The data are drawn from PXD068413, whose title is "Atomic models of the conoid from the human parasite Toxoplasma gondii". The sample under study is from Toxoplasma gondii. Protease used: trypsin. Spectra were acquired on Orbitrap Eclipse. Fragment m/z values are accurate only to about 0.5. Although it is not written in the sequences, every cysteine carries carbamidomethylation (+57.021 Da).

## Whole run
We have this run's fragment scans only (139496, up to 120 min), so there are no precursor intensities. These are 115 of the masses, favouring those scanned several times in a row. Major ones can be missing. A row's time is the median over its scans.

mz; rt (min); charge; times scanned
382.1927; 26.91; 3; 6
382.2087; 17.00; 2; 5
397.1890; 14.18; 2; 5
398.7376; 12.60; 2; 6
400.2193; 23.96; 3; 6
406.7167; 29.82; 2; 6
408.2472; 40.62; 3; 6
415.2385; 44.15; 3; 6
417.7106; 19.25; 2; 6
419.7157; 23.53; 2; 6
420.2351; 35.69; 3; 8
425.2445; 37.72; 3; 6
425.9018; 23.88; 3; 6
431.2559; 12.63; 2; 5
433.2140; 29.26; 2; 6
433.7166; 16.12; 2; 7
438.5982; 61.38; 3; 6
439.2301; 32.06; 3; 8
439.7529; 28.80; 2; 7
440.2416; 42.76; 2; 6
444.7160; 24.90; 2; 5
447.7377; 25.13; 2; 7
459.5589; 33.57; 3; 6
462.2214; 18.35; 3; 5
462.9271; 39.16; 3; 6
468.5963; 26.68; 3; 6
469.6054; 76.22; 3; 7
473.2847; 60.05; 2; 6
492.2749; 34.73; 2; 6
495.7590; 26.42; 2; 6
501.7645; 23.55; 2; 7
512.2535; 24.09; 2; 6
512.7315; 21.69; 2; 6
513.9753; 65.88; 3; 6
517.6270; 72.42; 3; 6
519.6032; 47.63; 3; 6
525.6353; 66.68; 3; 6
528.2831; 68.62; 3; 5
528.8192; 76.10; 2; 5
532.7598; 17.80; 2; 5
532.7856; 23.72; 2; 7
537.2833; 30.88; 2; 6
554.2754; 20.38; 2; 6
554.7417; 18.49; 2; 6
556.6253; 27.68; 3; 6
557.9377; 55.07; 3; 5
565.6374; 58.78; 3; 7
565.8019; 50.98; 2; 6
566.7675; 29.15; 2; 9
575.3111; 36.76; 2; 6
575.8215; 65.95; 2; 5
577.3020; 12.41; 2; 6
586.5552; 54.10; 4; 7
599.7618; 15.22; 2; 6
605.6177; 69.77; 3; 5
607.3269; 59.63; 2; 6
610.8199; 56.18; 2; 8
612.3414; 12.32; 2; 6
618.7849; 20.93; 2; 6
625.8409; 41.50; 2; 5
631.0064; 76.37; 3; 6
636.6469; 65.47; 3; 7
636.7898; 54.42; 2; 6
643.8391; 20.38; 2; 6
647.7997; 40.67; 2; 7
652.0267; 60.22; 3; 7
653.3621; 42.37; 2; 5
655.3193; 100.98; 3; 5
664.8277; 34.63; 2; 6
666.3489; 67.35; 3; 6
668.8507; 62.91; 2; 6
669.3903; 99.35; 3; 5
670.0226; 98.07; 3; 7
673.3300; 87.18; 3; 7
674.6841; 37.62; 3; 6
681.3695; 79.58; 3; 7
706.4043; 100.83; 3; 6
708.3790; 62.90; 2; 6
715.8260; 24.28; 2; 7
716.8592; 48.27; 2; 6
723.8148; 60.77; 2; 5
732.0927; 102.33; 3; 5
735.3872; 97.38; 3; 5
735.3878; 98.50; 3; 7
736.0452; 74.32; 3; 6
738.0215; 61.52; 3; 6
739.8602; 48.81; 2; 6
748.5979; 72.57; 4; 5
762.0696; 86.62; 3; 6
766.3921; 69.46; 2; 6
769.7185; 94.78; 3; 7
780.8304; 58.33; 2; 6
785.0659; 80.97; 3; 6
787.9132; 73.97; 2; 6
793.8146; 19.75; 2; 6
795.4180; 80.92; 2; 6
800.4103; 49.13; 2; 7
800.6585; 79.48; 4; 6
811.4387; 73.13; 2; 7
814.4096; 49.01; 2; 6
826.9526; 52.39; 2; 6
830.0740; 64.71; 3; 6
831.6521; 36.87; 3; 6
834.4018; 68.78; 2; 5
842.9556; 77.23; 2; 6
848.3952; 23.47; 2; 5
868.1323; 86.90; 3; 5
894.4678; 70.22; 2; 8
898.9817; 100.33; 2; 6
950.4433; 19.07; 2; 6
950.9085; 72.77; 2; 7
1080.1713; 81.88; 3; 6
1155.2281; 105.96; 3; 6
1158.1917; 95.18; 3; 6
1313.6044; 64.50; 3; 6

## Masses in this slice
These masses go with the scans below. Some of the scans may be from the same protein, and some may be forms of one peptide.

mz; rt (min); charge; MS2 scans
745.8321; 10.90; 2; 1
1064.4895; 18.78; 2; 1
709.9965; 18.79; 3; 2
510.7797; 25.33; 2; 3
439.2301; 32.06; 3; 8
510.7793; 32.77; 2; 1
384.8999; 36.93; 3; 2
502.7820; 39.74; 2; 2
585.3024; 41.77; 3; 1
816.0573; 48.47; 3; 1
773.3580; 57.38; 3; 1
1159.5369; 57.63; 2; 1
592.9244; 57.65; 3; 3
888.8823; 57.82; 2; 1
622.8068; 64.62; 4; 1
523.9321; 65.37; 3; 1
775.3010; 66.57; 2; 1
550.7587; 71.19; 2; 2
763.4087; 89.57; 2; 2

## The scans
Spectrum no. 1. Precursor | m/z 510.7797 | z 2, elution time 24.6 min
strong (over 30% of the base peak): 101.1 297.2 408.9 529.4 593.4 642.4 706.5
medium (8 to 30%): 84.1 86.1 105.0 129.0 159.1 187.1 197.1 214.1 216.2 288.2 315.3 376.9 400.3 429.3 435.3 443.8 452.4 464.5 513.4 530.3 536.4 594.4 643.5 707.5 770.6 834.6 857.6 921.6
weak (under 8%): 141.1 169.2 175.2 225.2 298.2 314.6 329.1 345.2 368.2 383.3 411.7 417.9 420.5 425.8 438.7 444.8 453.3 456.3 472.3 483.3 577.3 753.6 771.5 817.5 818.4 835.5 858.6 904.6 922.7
Identified fragments: y1 at 175.2, y3 at 435.3, y4 at 536.4, y5 at 593.4, y6 at 706.5, y7 at 834.6, y7++ at 417.9, y8 at 921.6, b2 at 187.1, b3 at 315.3, y7-NH3 at 817.5, y7-H2O++ at 408.9, y8-NH3 at 904.6, y8-H2O++ at 452.4, b2-H2O at 169.2, a2 at 159.1, a4 at 400.3, b3-H2O or y5++ at 297.2, L/I immonium at 86.1, y5 isotope at 594.4, y6 isotope at 707.5, y7 isotope at 835.5, y8 isotope at 922.7
Assignment: VSQLGTM[Oxidation]LR
Confidence: 0.99
Source protein: Calmodulin (TGME49_226040, A0A125YWI5)

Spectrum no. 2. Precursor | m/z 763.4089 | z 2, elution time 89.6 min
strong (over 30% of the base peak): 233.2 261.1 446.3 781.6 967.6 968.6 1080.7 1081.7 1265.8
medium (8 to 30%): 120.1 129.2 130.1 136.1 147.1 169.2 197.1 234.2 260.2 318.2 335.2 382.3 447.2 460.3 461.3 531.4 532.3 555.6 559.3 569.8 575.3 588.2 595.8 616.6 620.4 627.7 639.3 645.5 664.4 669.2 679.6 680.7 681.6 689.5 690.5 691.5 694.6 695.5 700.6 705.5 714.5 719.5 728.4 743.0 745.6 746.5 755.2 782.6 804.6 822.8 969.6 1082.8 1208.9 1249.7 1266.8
Identified fragments: y1 at 147.1, y2 at 260.2, y4 at 460.3, y5 at 531.4, y6 at 694.6, y7 at 781.6, y8 at 967.6, y9 at 1080.7, y10 at 1208.9, y11 at 1265.8, b2 at 261.1, b3 at 318.2, b4 at 446.3, b5 at 559.3, b6 at 745.6, y1-H2O at 129.2, b6-NH3 at 728.4, b11-NH3 at 1249.7, a1 at 120.1, a2 at 233.2, Y immonium at 136.1, b4 isotope at 447.2, y7 isotope at 782.6, y8 isotope at 968.6, y9 isotope at 1081.7, y11 isotope at 1266.8
Assignment: M[Oxidation]LGQIWSYASILK
Confidence: 0.99
Source protein: Calmodulin (TGME49_226040, A0A125YWI5)

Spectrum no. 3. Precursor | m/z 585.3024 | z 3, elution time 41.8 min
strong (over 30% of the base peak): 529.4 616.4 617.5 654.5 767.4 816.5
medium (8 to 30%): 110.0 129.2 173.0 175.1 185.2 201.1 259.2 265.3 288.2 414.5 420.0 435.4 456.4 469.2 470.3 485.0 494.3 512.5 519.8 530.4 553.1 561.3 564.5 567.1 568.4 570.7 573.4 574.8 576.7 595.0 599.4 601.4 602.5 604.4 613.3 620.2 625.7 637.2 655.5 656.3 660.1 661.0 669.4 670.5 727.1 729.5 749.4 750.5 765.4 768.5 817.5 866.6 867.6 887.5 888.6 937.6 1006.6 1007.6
Identified fragments: none
Assignment: no reliable match

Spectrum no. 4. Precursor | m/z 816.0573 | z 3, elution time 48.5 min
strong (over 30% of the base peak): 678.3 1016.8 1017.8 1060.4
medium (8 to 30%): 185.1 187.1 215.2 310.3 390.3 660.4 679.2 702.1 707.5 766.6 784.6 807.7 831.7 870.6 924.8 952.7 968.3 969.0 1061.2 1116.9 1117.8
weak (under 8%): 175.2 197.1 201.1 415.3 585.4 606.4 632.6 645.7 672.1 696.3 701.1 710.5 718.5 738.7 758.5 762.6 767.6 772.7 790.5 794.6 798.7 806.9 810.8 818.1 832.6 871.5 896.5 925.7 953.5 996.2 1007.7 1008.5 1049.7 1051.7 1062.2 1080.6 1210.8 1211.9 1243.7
Identified fragments: y3 at 390.3, y5 at 606.4, y9 at 1080.6, y10 at 1243.7, y14++ at 831.7, y16++ at 924.8, y17++ at 968.3, y18++ at 1016.8, y18+++ at 678.3, y19++ at 1060.4, y20++ at 1116.9, b2 at 215.2, b4 at 415.3, b2-H2O at 197.1, b3-H2O at 310.3, a2 at 187.1
Assignment: LTISPSGEGDVFYGKECTDSRK
Confidence: 0.99
Source protein: SAG-related sequence SRS34A (P22, Q27004)

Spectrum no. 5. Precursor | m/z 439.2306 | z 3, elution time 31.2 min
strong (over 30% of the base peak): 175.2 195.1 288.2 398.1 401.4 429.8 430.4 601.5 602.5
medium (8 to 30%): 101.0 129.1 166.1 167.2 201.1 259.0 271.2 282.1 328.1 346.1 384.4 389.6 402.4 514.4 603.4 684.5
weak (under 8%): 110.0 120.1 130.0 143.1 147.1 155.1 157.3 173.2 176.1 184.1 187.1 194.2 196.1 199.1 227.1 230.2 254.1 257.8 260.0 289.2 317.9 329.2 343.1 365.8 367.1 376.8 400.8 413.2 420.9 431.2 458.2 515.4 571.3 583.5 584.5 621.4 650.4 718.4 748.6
Identified fragments: none
Assignment: no confident match

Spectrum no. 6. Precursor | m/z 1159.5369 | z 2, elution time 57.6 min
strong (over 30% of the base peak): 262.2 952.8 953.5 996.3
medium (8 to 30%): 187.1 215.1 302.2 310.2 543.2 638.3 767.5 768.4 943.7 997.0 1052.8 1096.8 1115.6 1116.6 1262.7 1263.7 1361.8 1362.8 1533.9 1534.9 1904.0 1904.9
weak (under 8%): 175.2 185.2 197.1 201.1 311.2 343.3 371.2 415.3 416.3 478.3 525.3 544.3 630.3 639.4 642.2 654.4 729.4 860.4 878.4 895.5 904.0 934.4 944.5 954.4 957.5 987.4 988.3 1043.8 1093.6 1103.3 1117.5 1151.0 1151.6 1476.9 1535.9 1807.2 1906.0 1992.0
Against scan 4, this peptide measures about 128.09 Da lighter. Recurring here: scan 4's b2 and b4. Moved by the same mass, divided by the ion's charge: that scan's y3 to 262.2 (y2 here), y5 to 478.3 (y4 here), y10 to 1115.6 (y9 here), y16++ to 860.4 (y15++ here), y17++ to 904.0 (y16++ here).
Identified fragments: y1 at 175.2, y2 at 262.2, y4 at 478.3, y5 at 638.3, y7 at 895.5, y9 at 1115.6, y10 at 1262.7, y11 at 1361.8, y12 at 1476.9, y15++ at 860.4, y16++ at 904.0, y17 at 1904.0, y18++ at 996.3, y19++ at 1052.8, y20++ at 1103.3, b2 at 215.1, b4 at 415.3, b10 at 957.5, y7-NH3 at 878.4, y8-H2O at 934.4, y17-H2O++ at 943.7, y19-H2O++ at 1043.8, b2-H2O at 197.1, b3-H2O at 310.2, a2 at 187.1, y6 or b8-H2O at 767.5, y17++ or y8 at 952.8, y13 or b15-H2O at 1533.9, y5 isotope at 639.4, y9 isotope at 1116.6, y10 isotope at 1263.7, y11 isotope at 1362.8, y17 isotope at 1904.9
Assignment: LTISPSGEGDVFYGKECTDSR
Confidence: 0.99
Source protein: SAG-related sequence SRS34A (P22, Q27004)

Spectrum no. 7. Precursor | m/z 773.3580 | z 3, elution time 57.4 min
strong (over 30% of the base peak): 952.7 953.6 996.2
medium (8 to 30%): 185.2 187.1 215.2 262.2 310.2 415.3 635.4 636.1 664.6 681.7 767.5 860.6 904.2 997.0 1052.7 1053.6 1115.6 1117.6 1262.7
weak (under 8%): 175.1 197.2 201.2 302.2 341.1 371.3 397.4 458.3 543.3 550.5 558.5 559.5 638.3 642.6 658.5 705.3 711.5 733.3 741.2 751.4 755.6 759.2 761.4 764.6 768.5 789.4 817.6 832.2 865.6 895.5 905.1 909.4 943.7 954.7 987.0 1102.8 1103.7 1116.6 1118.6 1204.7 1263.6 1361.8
The same neutral mass as scan 6, at another charge and at about the same time. Recurring here: that scan's y7, y9, y10, y11, y15++, y16++, y18++ and y19++.
Identified fragments: y1 at 175.1, y2 at 262.2, y5 at 638.3, y7 at 895.5, y9 at 1115.6, y9++ at 558.5, y10 at 1262.7, y11 at 1361.8, y11++ at 681.7, y15++ at 860.6, y16++ at 904.2, y17+++ at 635.4, y18++ at 996.2, y18+++ at 664.6, y19++ at 1052.7, b2 at 215.2, b4 at 415.3, b2-H2O at 197.2, b3-H2O at 310.2, b4-H2O at 397.4, a2 at 187.1, y17++ or y8 at 952.7, y9 isotope at 1116.6, y10 isotope at 1263.6
Assignment: LTISPSGEGDVFYGKECTDSR
Confidence: 0.99
Source protein: SAG-related sequence SRS34A (P22, Q27004)

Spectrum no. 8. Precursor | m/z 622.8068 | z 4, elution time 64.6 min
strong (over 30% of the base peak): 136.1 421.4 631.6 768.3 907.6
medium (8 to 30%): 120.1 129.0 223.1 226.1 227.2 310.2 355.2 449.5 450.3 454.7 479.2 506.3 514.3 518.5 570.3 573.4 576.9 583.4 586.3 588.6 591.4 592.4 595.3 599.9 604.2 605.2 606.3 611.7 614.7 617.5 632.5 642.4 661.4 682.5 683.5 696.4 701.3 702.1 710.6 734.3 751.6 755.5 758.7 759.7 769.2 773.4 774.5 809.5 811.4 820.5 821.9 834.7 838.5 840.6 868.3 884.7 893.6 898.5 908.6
Identified fragments: y2 at 310.2, y4 at 583.4, y5 at 682.5, y7 at 907.6, y8++ at 518.5, y10++ at 631.6, y12++ at 710.6, y13++ at 768.3, b3 at 226.1, b6 at 591.4, b12++ at 614.7, b6-H2O at 573.4, Y immonium at 136.1, y7 isotope at 908.6
Assignment: GPATYTLSYDGTPEKPQVLCYK
Confidence: 0.99
Source protein: SAG-related sequence SRS34A (P22, Q27004)

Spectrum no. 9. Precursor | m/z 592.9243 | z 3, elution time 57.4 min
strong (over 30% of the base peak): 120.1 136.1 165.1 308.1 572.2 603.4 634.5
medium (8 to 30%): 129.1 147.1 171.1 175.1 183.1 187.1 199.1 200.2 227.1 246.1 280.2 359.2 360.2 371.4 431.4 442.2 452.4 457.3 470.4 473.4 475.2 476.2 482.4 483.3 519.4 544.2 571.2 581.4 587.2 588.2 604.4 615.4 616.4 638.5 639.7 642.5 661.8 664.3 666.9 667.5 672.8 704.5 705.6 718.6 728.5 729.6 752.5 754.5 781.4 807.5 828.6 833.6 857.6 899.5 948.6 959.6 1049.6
Identified fragments: y1 at 147.1, y4 at 431.4, y6 at 603.4, y7 at 718.6, y7++ at 360.2, y8 at 833.6, y9 at 948.6, y9++ at 475.2, y10 at 1049.6, y12++ at 661.8, y14+++ at 544.2, b2 at 308.1, b4 at 615.4, b5 at 728.5, y1-H2O at 129.1, a2 at 280.2, F immonium at 120.1, y6 isotope at 604.4
Assignment: FCFCLTDDDGDGKVK
Confidence: 0.99
Source protein: Calmodulin (TGME49_226040, A0A125YWI5)

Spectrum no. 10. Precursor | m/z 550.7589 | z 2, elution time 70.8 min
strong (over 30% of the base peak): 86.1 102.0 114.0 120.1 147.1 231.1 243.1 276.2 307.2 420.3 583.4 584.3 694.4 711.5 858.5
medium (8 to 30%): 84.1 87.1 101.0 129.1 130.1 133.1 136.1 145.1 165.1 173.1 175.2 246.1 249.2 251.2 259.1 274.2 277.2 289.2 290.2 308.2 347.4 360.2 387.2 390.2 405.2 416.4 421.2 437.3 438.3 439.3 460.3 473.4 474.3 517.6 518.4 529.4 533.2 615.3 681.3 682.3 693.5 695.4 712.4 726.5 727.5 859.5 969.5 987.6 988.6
Identified fragments: y1 at 147.1, y2 at 307.2, y3 at 420.3, y4 at 583.4, y5 at 711.5, y6 at 858.5, y7 at 987.6, b1 at 114.0, b2 at 243.1, b3 at 390.2, b4 at 518.4, b5 at 681.3, y1-H2O at 129.1, y2-H2O at 289.2, y5-NH3 at 694.4, F immonium at 120.1, Y immonium at 136.1, y4 isotope at 584.3, y5-NH3 isotope at 695.4, y5 isotope at 712.4, y6 isotope at 859.5
Assignment: [Acetyl]-AEFQYLCK
Confidence: 0.99
Source protein: Calmodulin (TGME49_226040, A0A125YWI5)

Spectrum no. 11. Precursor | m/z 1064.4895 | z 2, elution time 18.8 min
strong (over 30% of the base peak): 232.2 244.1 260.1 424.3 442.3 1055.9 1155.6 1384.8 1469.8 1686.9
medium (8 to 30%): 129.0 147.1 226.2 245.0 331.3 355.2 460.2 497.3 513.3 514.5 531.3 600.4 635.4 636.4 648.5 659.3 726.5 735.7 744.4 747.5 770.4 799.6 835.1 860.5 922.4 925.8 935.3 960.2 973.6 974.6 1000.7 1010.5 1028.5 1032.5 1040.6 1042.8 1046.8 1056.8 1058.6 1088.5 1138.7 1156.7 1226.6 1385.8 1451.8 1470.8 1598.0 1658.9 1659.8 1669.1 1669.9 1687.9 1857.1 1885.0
Identified fragments: y1 at 147.1, y2 at 244.1, y4 at 442.3, y6 at 600.4, y8 at 744.4, y10 at 973.6, y11 at 1088.5, y15 at 1469.8, y15++ at 735.7, y17 at 1598.0, y18 at 1669.1, y20++ at 935.3, b2 at 260.1, b3 at 331.3, b4 at 460.2, b5 at 531.3, b7 at 659.3, b11 at 1040.6, b12 at 1155.6, b13++ at 635.4, b14 at 1384.8, b18 at 1686.9, b20 at 1885.0, y2-H2O at 226.2, y4-H2O at 424.3, y12-H2O at 1226.6, y15-H2O at 1451.8, b12-NH3 at 1138.7, a2 at 232.2, b5-H2O or y5 at 513.3, y8-H2O or y15-H2O++ at 726.5, a9 or y17++ at 799.6, y18++ or b18-H2O++ at 835.1, p-H2O++ at 1055.9, y10 isotope at 974.6, b12 isotope at 1156.7, b14 isotope at 1385.8, y15 isotope at 1470.8, y18 isotope at 1669.9, b18 isotope at 1687.9
Assignment: CVAEAGAPAGRN[Deamidated]NDGSSAPTPK
Confidence: 0.90
Runners-up: CVAEAGAPAGRNN[Deamidated]DGSSAPTPK - 0.05
The fragments leave the site open.
Source protein: SAG-related sequence SRS34A (P22, Q27004)

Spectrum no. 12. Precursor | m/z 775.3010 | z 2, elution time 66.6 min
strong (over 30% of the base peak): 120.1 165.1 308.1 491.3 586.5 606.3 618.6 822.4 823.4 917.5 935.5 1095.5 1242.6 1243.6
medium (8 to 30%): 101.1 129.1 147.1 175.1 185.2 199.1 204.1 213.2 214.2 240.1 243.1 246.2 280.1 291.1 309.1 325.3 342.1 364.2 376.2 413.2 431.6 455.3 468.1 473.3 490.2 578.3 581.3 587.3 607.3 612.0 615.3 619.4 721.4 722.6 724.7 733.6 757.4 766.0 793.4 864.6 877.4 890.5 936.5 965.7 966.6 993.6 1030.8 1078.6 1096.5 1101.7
Against scan 9, this peptide measures about 227.16 Da lighter. Recurring here: scan 9's b2, b4 and y1. Shifted by that mass: scan 9's y4 to 204.1 (y2 here), y6 to 376.2 (y4 here), y7 to 491.3 (y5 here), y8 to 606.3 (y6 here), y9 to 721.4 (y7 here).
Identified fragments: y1 at 147.1, y2 at 204.1, y4 at 376.2, y5 at 491.3, y6 at 606.3, y7 at 721.4, y8 at 822.4, y9 at 935.5, y10 at 1095.5, y11 at 1242.6, b2 at 308.1, b3 at 455.3, b4 at 615.3, y1-H2O at 129.1, y5-H2O at 473.3, a2 at 280.1, y8 isotope at 823.4, y9 isotope at 936.5, y10 isotope at 1096.5, y11 isotope at 1243.6
Assignment: FCFCLTDDDGDGK
Confidence: 0.99
Source protein: Calmodulin (TGME49_226040, A0A125YWI5)

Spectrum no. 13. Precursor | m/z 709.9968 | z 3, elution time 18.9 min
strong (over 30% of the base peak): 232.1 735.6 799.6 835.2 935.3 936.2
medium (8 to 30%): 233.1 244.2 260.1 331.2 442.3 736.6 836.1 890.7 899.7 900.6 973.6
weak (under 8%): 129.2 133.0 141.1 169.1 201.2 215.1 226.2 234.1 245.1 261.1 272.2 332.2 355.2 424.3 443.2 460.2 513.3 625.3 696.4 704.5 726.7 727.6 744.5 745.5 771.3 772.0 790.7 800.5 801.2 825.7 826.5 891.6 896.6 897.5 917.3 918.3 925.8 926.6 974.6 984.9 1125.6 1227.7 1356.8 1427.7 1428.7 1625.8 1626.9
Same neutral mass as scan 11, at another charge and at about the same time. Shared peaks include that scan's b3, b4, y2, y4, y8, y10, y15++ and y20++.
Identified fragments: y2 at 244.2, y4 at 442.3, y5 at 513.3, y8 at 744.5, y10 at 973.6, y15++ at 735.6, y17++ at 799.6, y18++ at 835.2, y19++ at 899.7, y20++ at 935.3, b2 at 260.1, b3 at 331.2, b4 at 460.2, y1-H2O at 129.2, y2-H2O at 226.2, y4-H2O at 424.3, y19-H2O++ at 890.7, a1 at 133.0, a2 at 232.1, y4 isotope at 443.2, y8 isotope at 745.5, y10 isotope at 974.6
Assignment: CVAEAGAPAGRN[Deamidated]NDGSSAPTPK
Confidence: 0.55
Runners-up: CVAEAGAPAGRNN[Deamidated]DGSSAPTPK - 0.40
The fragments leave the site open.
Source protein: SAG-related sequence SRS34A (P22, Q27004)

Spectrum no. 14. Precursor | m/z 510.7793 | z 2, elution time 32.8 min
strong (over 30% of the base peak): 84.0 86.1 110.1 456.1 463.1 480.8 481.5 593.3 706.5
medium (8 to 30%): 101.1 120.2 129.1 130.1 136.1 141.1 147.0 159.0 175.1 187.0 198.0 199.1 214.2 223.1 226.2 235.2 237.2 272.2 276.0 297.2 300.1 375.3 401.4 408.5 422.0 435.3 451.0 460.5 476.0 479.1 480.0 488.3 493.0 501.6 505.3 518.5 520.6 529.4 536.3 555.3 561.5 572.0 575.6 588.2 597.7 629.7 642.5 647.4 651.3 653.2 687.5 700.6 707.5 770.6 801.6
Same precursor as scan 1, but 8 min later. The peaks in common include scan 1's b2, y1, y3, y4, y5 and y6.
Identified fragments: y1 at 175.1, y3 at 435.3, y4 at 536.3, y5 at 593.3, y6 at 706.5, b2 at 187.0, a2 at 159.0, b3-H2O or y5++ at 297.2, L/I immonium at 86.1, y6 isotope at 707.5
Assignment: VSQLGTM[Oxidation]LR
Confidence: 0.99
Source protein: Calmodulin (TGME49_226040, A0A125YWI5)

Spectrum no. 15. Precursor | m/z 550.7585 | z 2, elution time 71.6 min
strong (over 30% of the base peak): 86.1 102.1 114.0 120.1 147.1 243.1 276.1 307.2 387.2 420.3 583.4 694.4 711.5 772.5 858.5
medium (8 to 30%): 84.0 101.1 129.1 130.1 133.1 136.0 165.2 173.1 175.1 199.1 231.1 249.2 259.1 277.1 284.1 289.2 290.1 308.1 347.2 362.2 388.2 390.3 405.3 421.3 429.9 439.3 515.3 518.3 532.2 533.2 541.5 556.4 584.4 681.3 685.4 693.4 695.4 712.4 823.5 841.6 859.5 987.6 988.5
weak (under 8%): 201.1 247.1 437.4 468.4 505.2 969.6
The same precursor as scan 10. Shared peaks include that scan's b5, y1, y2, y3, y4, y5, y6 and y7.
Identified fragments: y1 at 147.1, y2 at 307.2, y3 at 420.3, y4 at 583.4, y5 at 711.5, y6 at 858.5, y6++ at 429.9, y7 at 987.6, b1 at 114.0, b2 at 243.1, b3 at 390.3, b4 at 518.3, b5 at 681.3, y1-H2O at 129.1, y1-NH3 at 130.1, y2-H2O at 289.2, y5-NH3 at 694.4, y7-H2O at 969.6, a3 at 362.2, F immonium at 120.1, Y immonium at 136.0, y3 isotope at 421.3, y4 isotope at 584.4, y5-NH3 isotope at 695.4, y5 isotope at 712.4, y6 isotope at 859.5
Assignment: [Acetyl]-AEFQYLCK
Confidence: 0.99
Source protein: Calmodulin (TGME49_226040, A0A125YWI5)

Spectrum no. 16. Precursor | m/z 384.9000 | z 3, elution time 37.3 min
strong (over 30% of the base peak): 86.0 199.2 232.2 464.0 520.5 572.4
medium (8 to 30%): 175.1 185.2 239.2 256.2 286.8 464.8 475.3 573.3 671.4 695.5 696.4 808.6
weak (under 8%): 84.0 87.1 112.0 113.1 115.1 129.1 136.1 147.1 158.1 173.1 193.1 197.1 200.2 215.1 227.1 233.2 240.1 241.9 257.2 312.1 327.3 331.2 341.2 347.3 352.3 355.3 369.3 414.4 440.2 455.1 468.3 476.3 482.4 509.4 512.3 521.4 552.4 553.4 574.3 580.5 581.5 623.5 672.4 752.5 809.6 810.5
Identified fragments: y1 at 175.1, y2 at 232.2, y3 at 347.3, y5 at 475.3, y6 at 572.4, y6++ at 286.8, y7 at 671.4, y8++ at 414.4, y9++ at 464.0, y10++ at 520.5, b2 at 227.1, b4 at 482.4, a2 at 199.2, L/I immonium at 86.0, y5 isotope at 476.3, y6 isotope at 573.3, y7 isotope at 672.4
Assignment: LIVRVPGADGR
Confidence: 0.99
Source protein: SAG-related sequence SRS34A (P22, Q27004)

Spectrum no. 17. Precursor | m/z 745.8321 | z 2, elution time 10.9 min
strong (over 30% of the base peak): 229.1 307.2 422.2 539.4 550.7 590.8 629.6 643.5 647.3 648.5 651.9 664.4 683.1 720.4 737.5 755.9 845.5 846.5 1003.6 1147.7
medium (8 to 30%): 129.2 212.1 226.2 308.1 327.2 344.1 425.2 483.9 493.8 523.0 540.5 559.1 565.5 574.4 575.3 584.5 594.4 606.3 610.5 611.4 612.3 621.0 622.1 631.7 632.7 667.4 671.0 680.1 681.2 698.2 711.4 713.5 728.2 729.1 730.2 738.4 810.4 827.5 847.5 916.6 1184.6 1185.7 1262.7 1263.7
Identified fragments: y2 at 307.2, y3 at 422.2, y5 at 647.3, y7 at 845.5, y8 at 916.6, y9 at 1003.6, y11 at 1147.7, y11++ at 574.4, y12 at 1262.7, b2 at 229.1, b3 at 344.1, b12 at 1184.6, y1-H2O at 129.2, b2-NH3 at 212.1, b3-NH3 at 327.2, y7-H2O or b9-NH3 at 827.5, y5 isotope at 648.5, y7 isotope at 846.5, b12 isotope at 1185.7, y12 isotope at 1263.7
Assignment: NNDGSSAPTPKDCK
Confidence: 0.99
Source protein: SAG-related sequence SRS34A (P22, Q27004)

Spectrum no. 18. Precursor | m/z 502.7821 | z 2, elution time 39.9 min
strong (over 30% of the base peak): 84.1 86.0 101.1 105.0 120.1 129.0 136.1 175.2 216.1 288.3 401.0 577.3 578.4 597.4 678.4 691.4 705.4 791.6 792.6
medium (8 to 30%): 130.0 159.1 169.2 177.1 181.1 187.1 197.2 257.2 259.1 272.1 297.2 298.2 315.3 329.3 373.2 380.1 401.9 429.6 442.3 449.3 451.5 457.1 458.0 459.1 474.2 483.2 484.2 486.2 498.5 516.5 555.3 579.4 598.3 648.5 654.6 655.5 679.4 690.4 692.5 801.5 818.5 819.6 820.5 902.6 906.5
Compared with scan 14, the neutral mass is about 15.99 Da lighter. Recurring here: scan 14's b2 and y1. Moved by the same mass: scan 14's y5 to 577.3, y6 to 690.4.
Identified fragments: y1 at 175.2, y2 at 288.3, y5 at 577.3, y6 at 690.4, y7 at 818.5, b2 at 187.1, b3 at 315.3, y7-NH3 at 801.5, b2-H2O at 169.2, b3-H2O at 297.2, a2 at 159.1, L/I immonium at 86.0
Assignment: VSQLGTMLR
Confidence: 0.99
Source protein: Calmodulin (TGME49_226040, A0A125YWI5)

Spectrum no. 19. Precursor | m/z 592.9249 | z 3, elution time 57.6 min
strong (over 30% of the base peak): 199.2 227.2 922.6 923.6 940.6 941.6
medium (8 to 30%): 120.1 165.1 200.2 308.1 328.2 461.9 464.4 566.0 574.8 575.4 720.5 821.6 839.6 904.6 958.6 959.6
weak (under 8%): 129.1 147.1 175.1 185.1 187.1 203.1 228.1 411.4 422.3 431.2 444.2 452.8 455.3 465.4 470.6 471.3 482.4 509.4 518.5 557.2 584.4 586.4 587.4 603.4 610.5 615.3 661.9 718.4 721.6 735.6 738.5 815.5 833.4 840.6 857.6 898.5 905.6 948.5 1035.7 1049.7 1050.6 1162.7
Same precursor as scan 9 and at about the same time. Recurring here: that scan's y1, y4, y6, y7, y8, y9, y10 and y12++.
Identified fragments: y1 at 147.1, y4 at 431.2, y6 at 603.4, y7 at 718.4, y8 at 833.4, y9 at 948.5, y10 at 1049.7, y11 at 1162.7, y12++ at 661.9, y13++ at 735.6, b2 at 308.1, b3 at 455.3, b4 at 615.3, y1-H2O at 129.1, F immonium at 120.1, y10 isotope at 1050.6
Assignment: FCFCLTDDDGDGKVK
Confidence: 0.90
Source protein: Calmodulin (TGME49_226040, A0A125YWI5)

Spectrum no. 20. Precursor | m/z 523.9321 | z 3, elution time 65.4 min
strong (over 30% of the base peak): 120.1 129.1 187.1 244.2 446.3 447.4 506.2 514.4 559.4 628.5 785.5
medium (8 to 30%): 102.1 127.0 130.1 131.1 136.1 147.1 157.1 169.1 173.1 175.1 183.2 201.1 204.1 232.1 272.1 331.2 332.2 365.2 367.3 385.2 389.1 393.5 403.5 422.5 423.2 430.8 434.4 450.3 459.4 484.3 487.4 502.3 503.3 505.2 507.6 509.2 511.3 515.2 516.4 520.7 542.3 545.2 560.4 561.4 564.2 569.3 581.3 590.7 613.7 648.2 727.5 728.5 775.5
Against scan 7, the neutral mass is about 748.28 Da lighter. Shifted by that mass: that scan's y7 to 147.1 (y1 here), y9 to 367.3 (y3 here), y10 to 514.4 (y4 here).
Identified fragments: y1 at 147.1, y2 at 204.1, y3 at 367.3, y4 at 514.4, y6 at 728.5, y1-H2O at 129.1, a2 or y2-NH3 at 187.1, b8++ or y7++ at 393.5, b8 or y7 at 785.5, F immonium at 120.1, Y immonium at 136.1, y4 isotope at 515.2
Assignment: LTISPSGEGDVFYGK
Confidence: 0.99
Source protein: SAG-related sequence SRS34A (P22, Q27004)

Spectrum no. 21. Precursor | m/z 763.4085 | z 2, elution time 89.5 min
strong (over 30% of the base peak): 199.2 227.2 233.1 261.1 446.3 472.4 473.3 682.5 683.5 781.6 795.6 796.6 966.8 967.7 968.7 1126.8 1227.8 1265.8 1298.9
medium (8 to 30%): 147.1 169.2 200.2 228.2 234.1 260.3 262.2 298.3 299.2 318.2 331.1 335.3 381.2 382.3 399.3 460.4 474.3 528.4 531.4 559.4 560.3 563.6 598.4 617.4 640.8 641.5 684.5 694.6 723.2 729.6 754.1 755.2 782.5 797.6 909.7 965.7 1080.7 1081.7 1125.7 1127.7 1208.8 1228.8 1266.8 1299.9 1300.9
Same precursor as scan 2 and at about the same time. Recurring here: scan 2's y2, y4, y6, y7, y8, y9, y10 and y11.
Identified fragments: y1 at 147.1, y2 at 260.3, y4 at 460.4, y6 at 694.6, y7 at 781.6, y8 at 967.7, y9 at 1080.7, y10 at 1208.8, y11 at 1265.8, b2 at 261.1, b3 at 318.2, b4 at 446.3, b5 at 559.4, a2 at 233.1, a10 at 1125.7, y5 or a5 at 531.4, y7 isotope at 782.5, y8 isotope at 968.7, y9 isotope at 1081.7, y11 isotope at 1266.8
Assignment: M[Oxidation]LGQIWSYASILK
Confidence: 0.99
Source protein: Calmodulin (TGME49_226040, A0A125YWI5)

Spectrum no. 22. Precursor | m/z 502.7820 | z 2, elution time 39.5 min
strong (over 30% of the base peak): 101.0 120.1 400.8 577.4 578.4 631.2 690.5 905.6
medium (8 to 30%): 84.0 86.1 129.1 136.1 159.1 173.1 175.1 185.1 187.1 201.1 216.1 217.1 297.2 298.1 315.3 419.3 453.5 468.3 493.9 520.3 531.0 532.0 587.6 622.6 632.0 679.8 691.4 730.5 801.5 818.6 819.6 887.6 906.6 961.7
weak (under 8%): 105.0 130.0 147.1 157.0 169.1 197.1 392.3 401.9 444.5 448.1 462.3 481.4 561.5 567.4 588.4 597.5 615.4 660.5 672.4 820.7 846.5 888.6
Same precursor as scan 18 and at about the same time. Recurring here: that scan's b2, b3, y1, y5, y6 and y7.
Identified fragments: y1 at 175.1, y3 at 419.3, y4 at 520.3, y5 at 577.4, y6 at 690.5, y7 at 818.6, y8 at 905.6, y8++ at 453.5, b2 at 187.1, b3 at 315.3, y6-H2O at 672.4, y7-NH3 at 801.5, y7-H2O++ at 400.8, y8-H2O at 887.6, b2-H2O at 169.1, b3-H2O at 297.2, b5-NH3 at 468.3, a2 at 159.1, p-H2O++ at 493.9, L/I immonium at 86.1, y5 isotope at 578.4, y6 isotope at 691.4, y7 isotope at 819.6, y8 isotope at 906.6
Assignment: VSQLGTMLR
Confidence: 0.99
Source protein: Calmodulin (TGME49_226040, A0A125YWI5)

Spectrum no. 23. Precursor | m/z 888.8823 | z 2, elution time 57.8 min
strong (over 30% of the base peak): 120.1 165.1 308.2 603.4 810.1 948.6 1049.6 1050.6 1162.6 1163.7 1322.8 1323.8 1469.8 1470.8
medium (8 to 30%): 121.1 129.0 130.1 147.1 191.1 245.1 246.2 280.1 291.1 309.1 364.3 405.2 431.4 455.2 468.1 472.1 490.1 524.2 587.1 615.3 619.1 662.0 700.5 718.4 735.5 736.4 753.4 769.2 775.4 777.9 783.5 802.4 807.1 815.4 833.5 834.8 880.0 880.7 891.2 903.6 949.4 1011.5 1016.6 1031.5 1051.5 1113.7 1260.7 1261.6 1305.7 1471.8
Same neutral mass as scan 9, in a different charge state and at about the same time. Shared peaks include that scan's y1, y4, y6, y7, y8, y9, y10 and y12++.
Identified fragments: y1 at 147.1, y2 at 246.2, y4 at 431.4, y6 at 603.4, y7 at 718.4, y8 at 833.5, y9 at 948.6, y10 at 1049.6, y11 at 1162.6, y12 at 1322.8, y12++ at 662.0, y13 at 1469.8, y13++ at 735.5, b2 at 308.2, b3 at 455.2, b4 at 615.3, y12-NH3 at 1305.7, a2 at 280.1, y7-H2O or a5 at 700.5, y14++ or y8-H2O at 815.4, y10-H2O or a8 at 1031.5, p-H2O++ at 880.0, y10 isotope at 1050.6, y11 isotope at 1163.7, y12 isotope at 1323.8, y13 isotope at 1470.8
Assignment: FCFCLTDDDGDGKVK
Confidence: 0.99
Source protein: Calmodulin (TGME49_226040, A0A125YWI5)

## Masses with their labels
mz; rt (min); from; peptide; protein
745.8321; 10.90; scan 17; NNDGSSAPTPKDCK; P22
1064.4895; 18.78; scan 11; CVAEAGAPAGRN[Deamidated]NDGSSAPTPK (site uncertain); P22
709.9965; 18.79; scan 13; CVAEAGAPAGRN[Deamidated]NDGSSAPTPK (site uncertain); P22
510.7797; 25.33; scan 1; VSQLGTM[Oxidation]LR; Calmodulin (A0A125YWI5)
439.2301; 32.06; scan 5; unknown; -
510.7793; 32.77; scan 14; VSQLGTM[Oxidation]LR; Calmodulin (A0A125YWI5)
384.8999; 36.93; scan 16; LIVRVPGADGR; P22
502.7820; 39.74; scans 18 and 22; VSQLGTMLR; Calmodulin (A0A125YWI5)
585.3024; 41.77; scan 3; unknown; -
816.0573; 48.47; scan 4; LTISPSGEGDVFYGKECTDSRK; P22
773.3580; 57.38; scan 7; LTISPSGEGDVFYGKECTDSR; P22
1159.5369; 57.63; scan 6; LTISPSGEGDVFYGKECTDSR; P22
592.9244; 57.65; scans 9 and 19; FCFCLTDDDGDGKVK; Calmodulin (A0A125YWI5)
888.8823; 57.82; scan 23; FCFCLTDDDGDGKVK; Calmodulin (A0A125YWI5)
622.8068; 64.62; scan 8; GPATYTLSYDGTPEKPQVLCYK; P22
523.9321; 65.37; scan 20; LTISPSGEGDVFYGK; P22
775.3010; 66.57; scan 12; FCFCLTDDDGDGK; Calmodulin (A0A125YWI5)
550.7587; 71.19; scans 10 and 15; [Acetyl]-AEFQYLCK; Calmodulin (A0A125YWI5)
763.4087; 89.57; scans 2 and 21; M[Oxidation]LGQIWSYASILK; Calmodulin (A0A125YWI5)

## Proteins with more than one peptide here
- Scans 1, 2, 9, 10, 12, 14, 15, 18, 19, 21, 22 and 23: 5 peptides of Calmodulin (TGME49_226040, A0A125YWI5). These scans cover residues 2-46 of its 169 residues.
- Scans 4, 6, 7, 8, 11, 13, 16, 17 and 20: 7 peptides of SAG-related sequence SRS34A (P22, Q27004). These scans cover residues 61-82 and 102-159 of its 186 residues.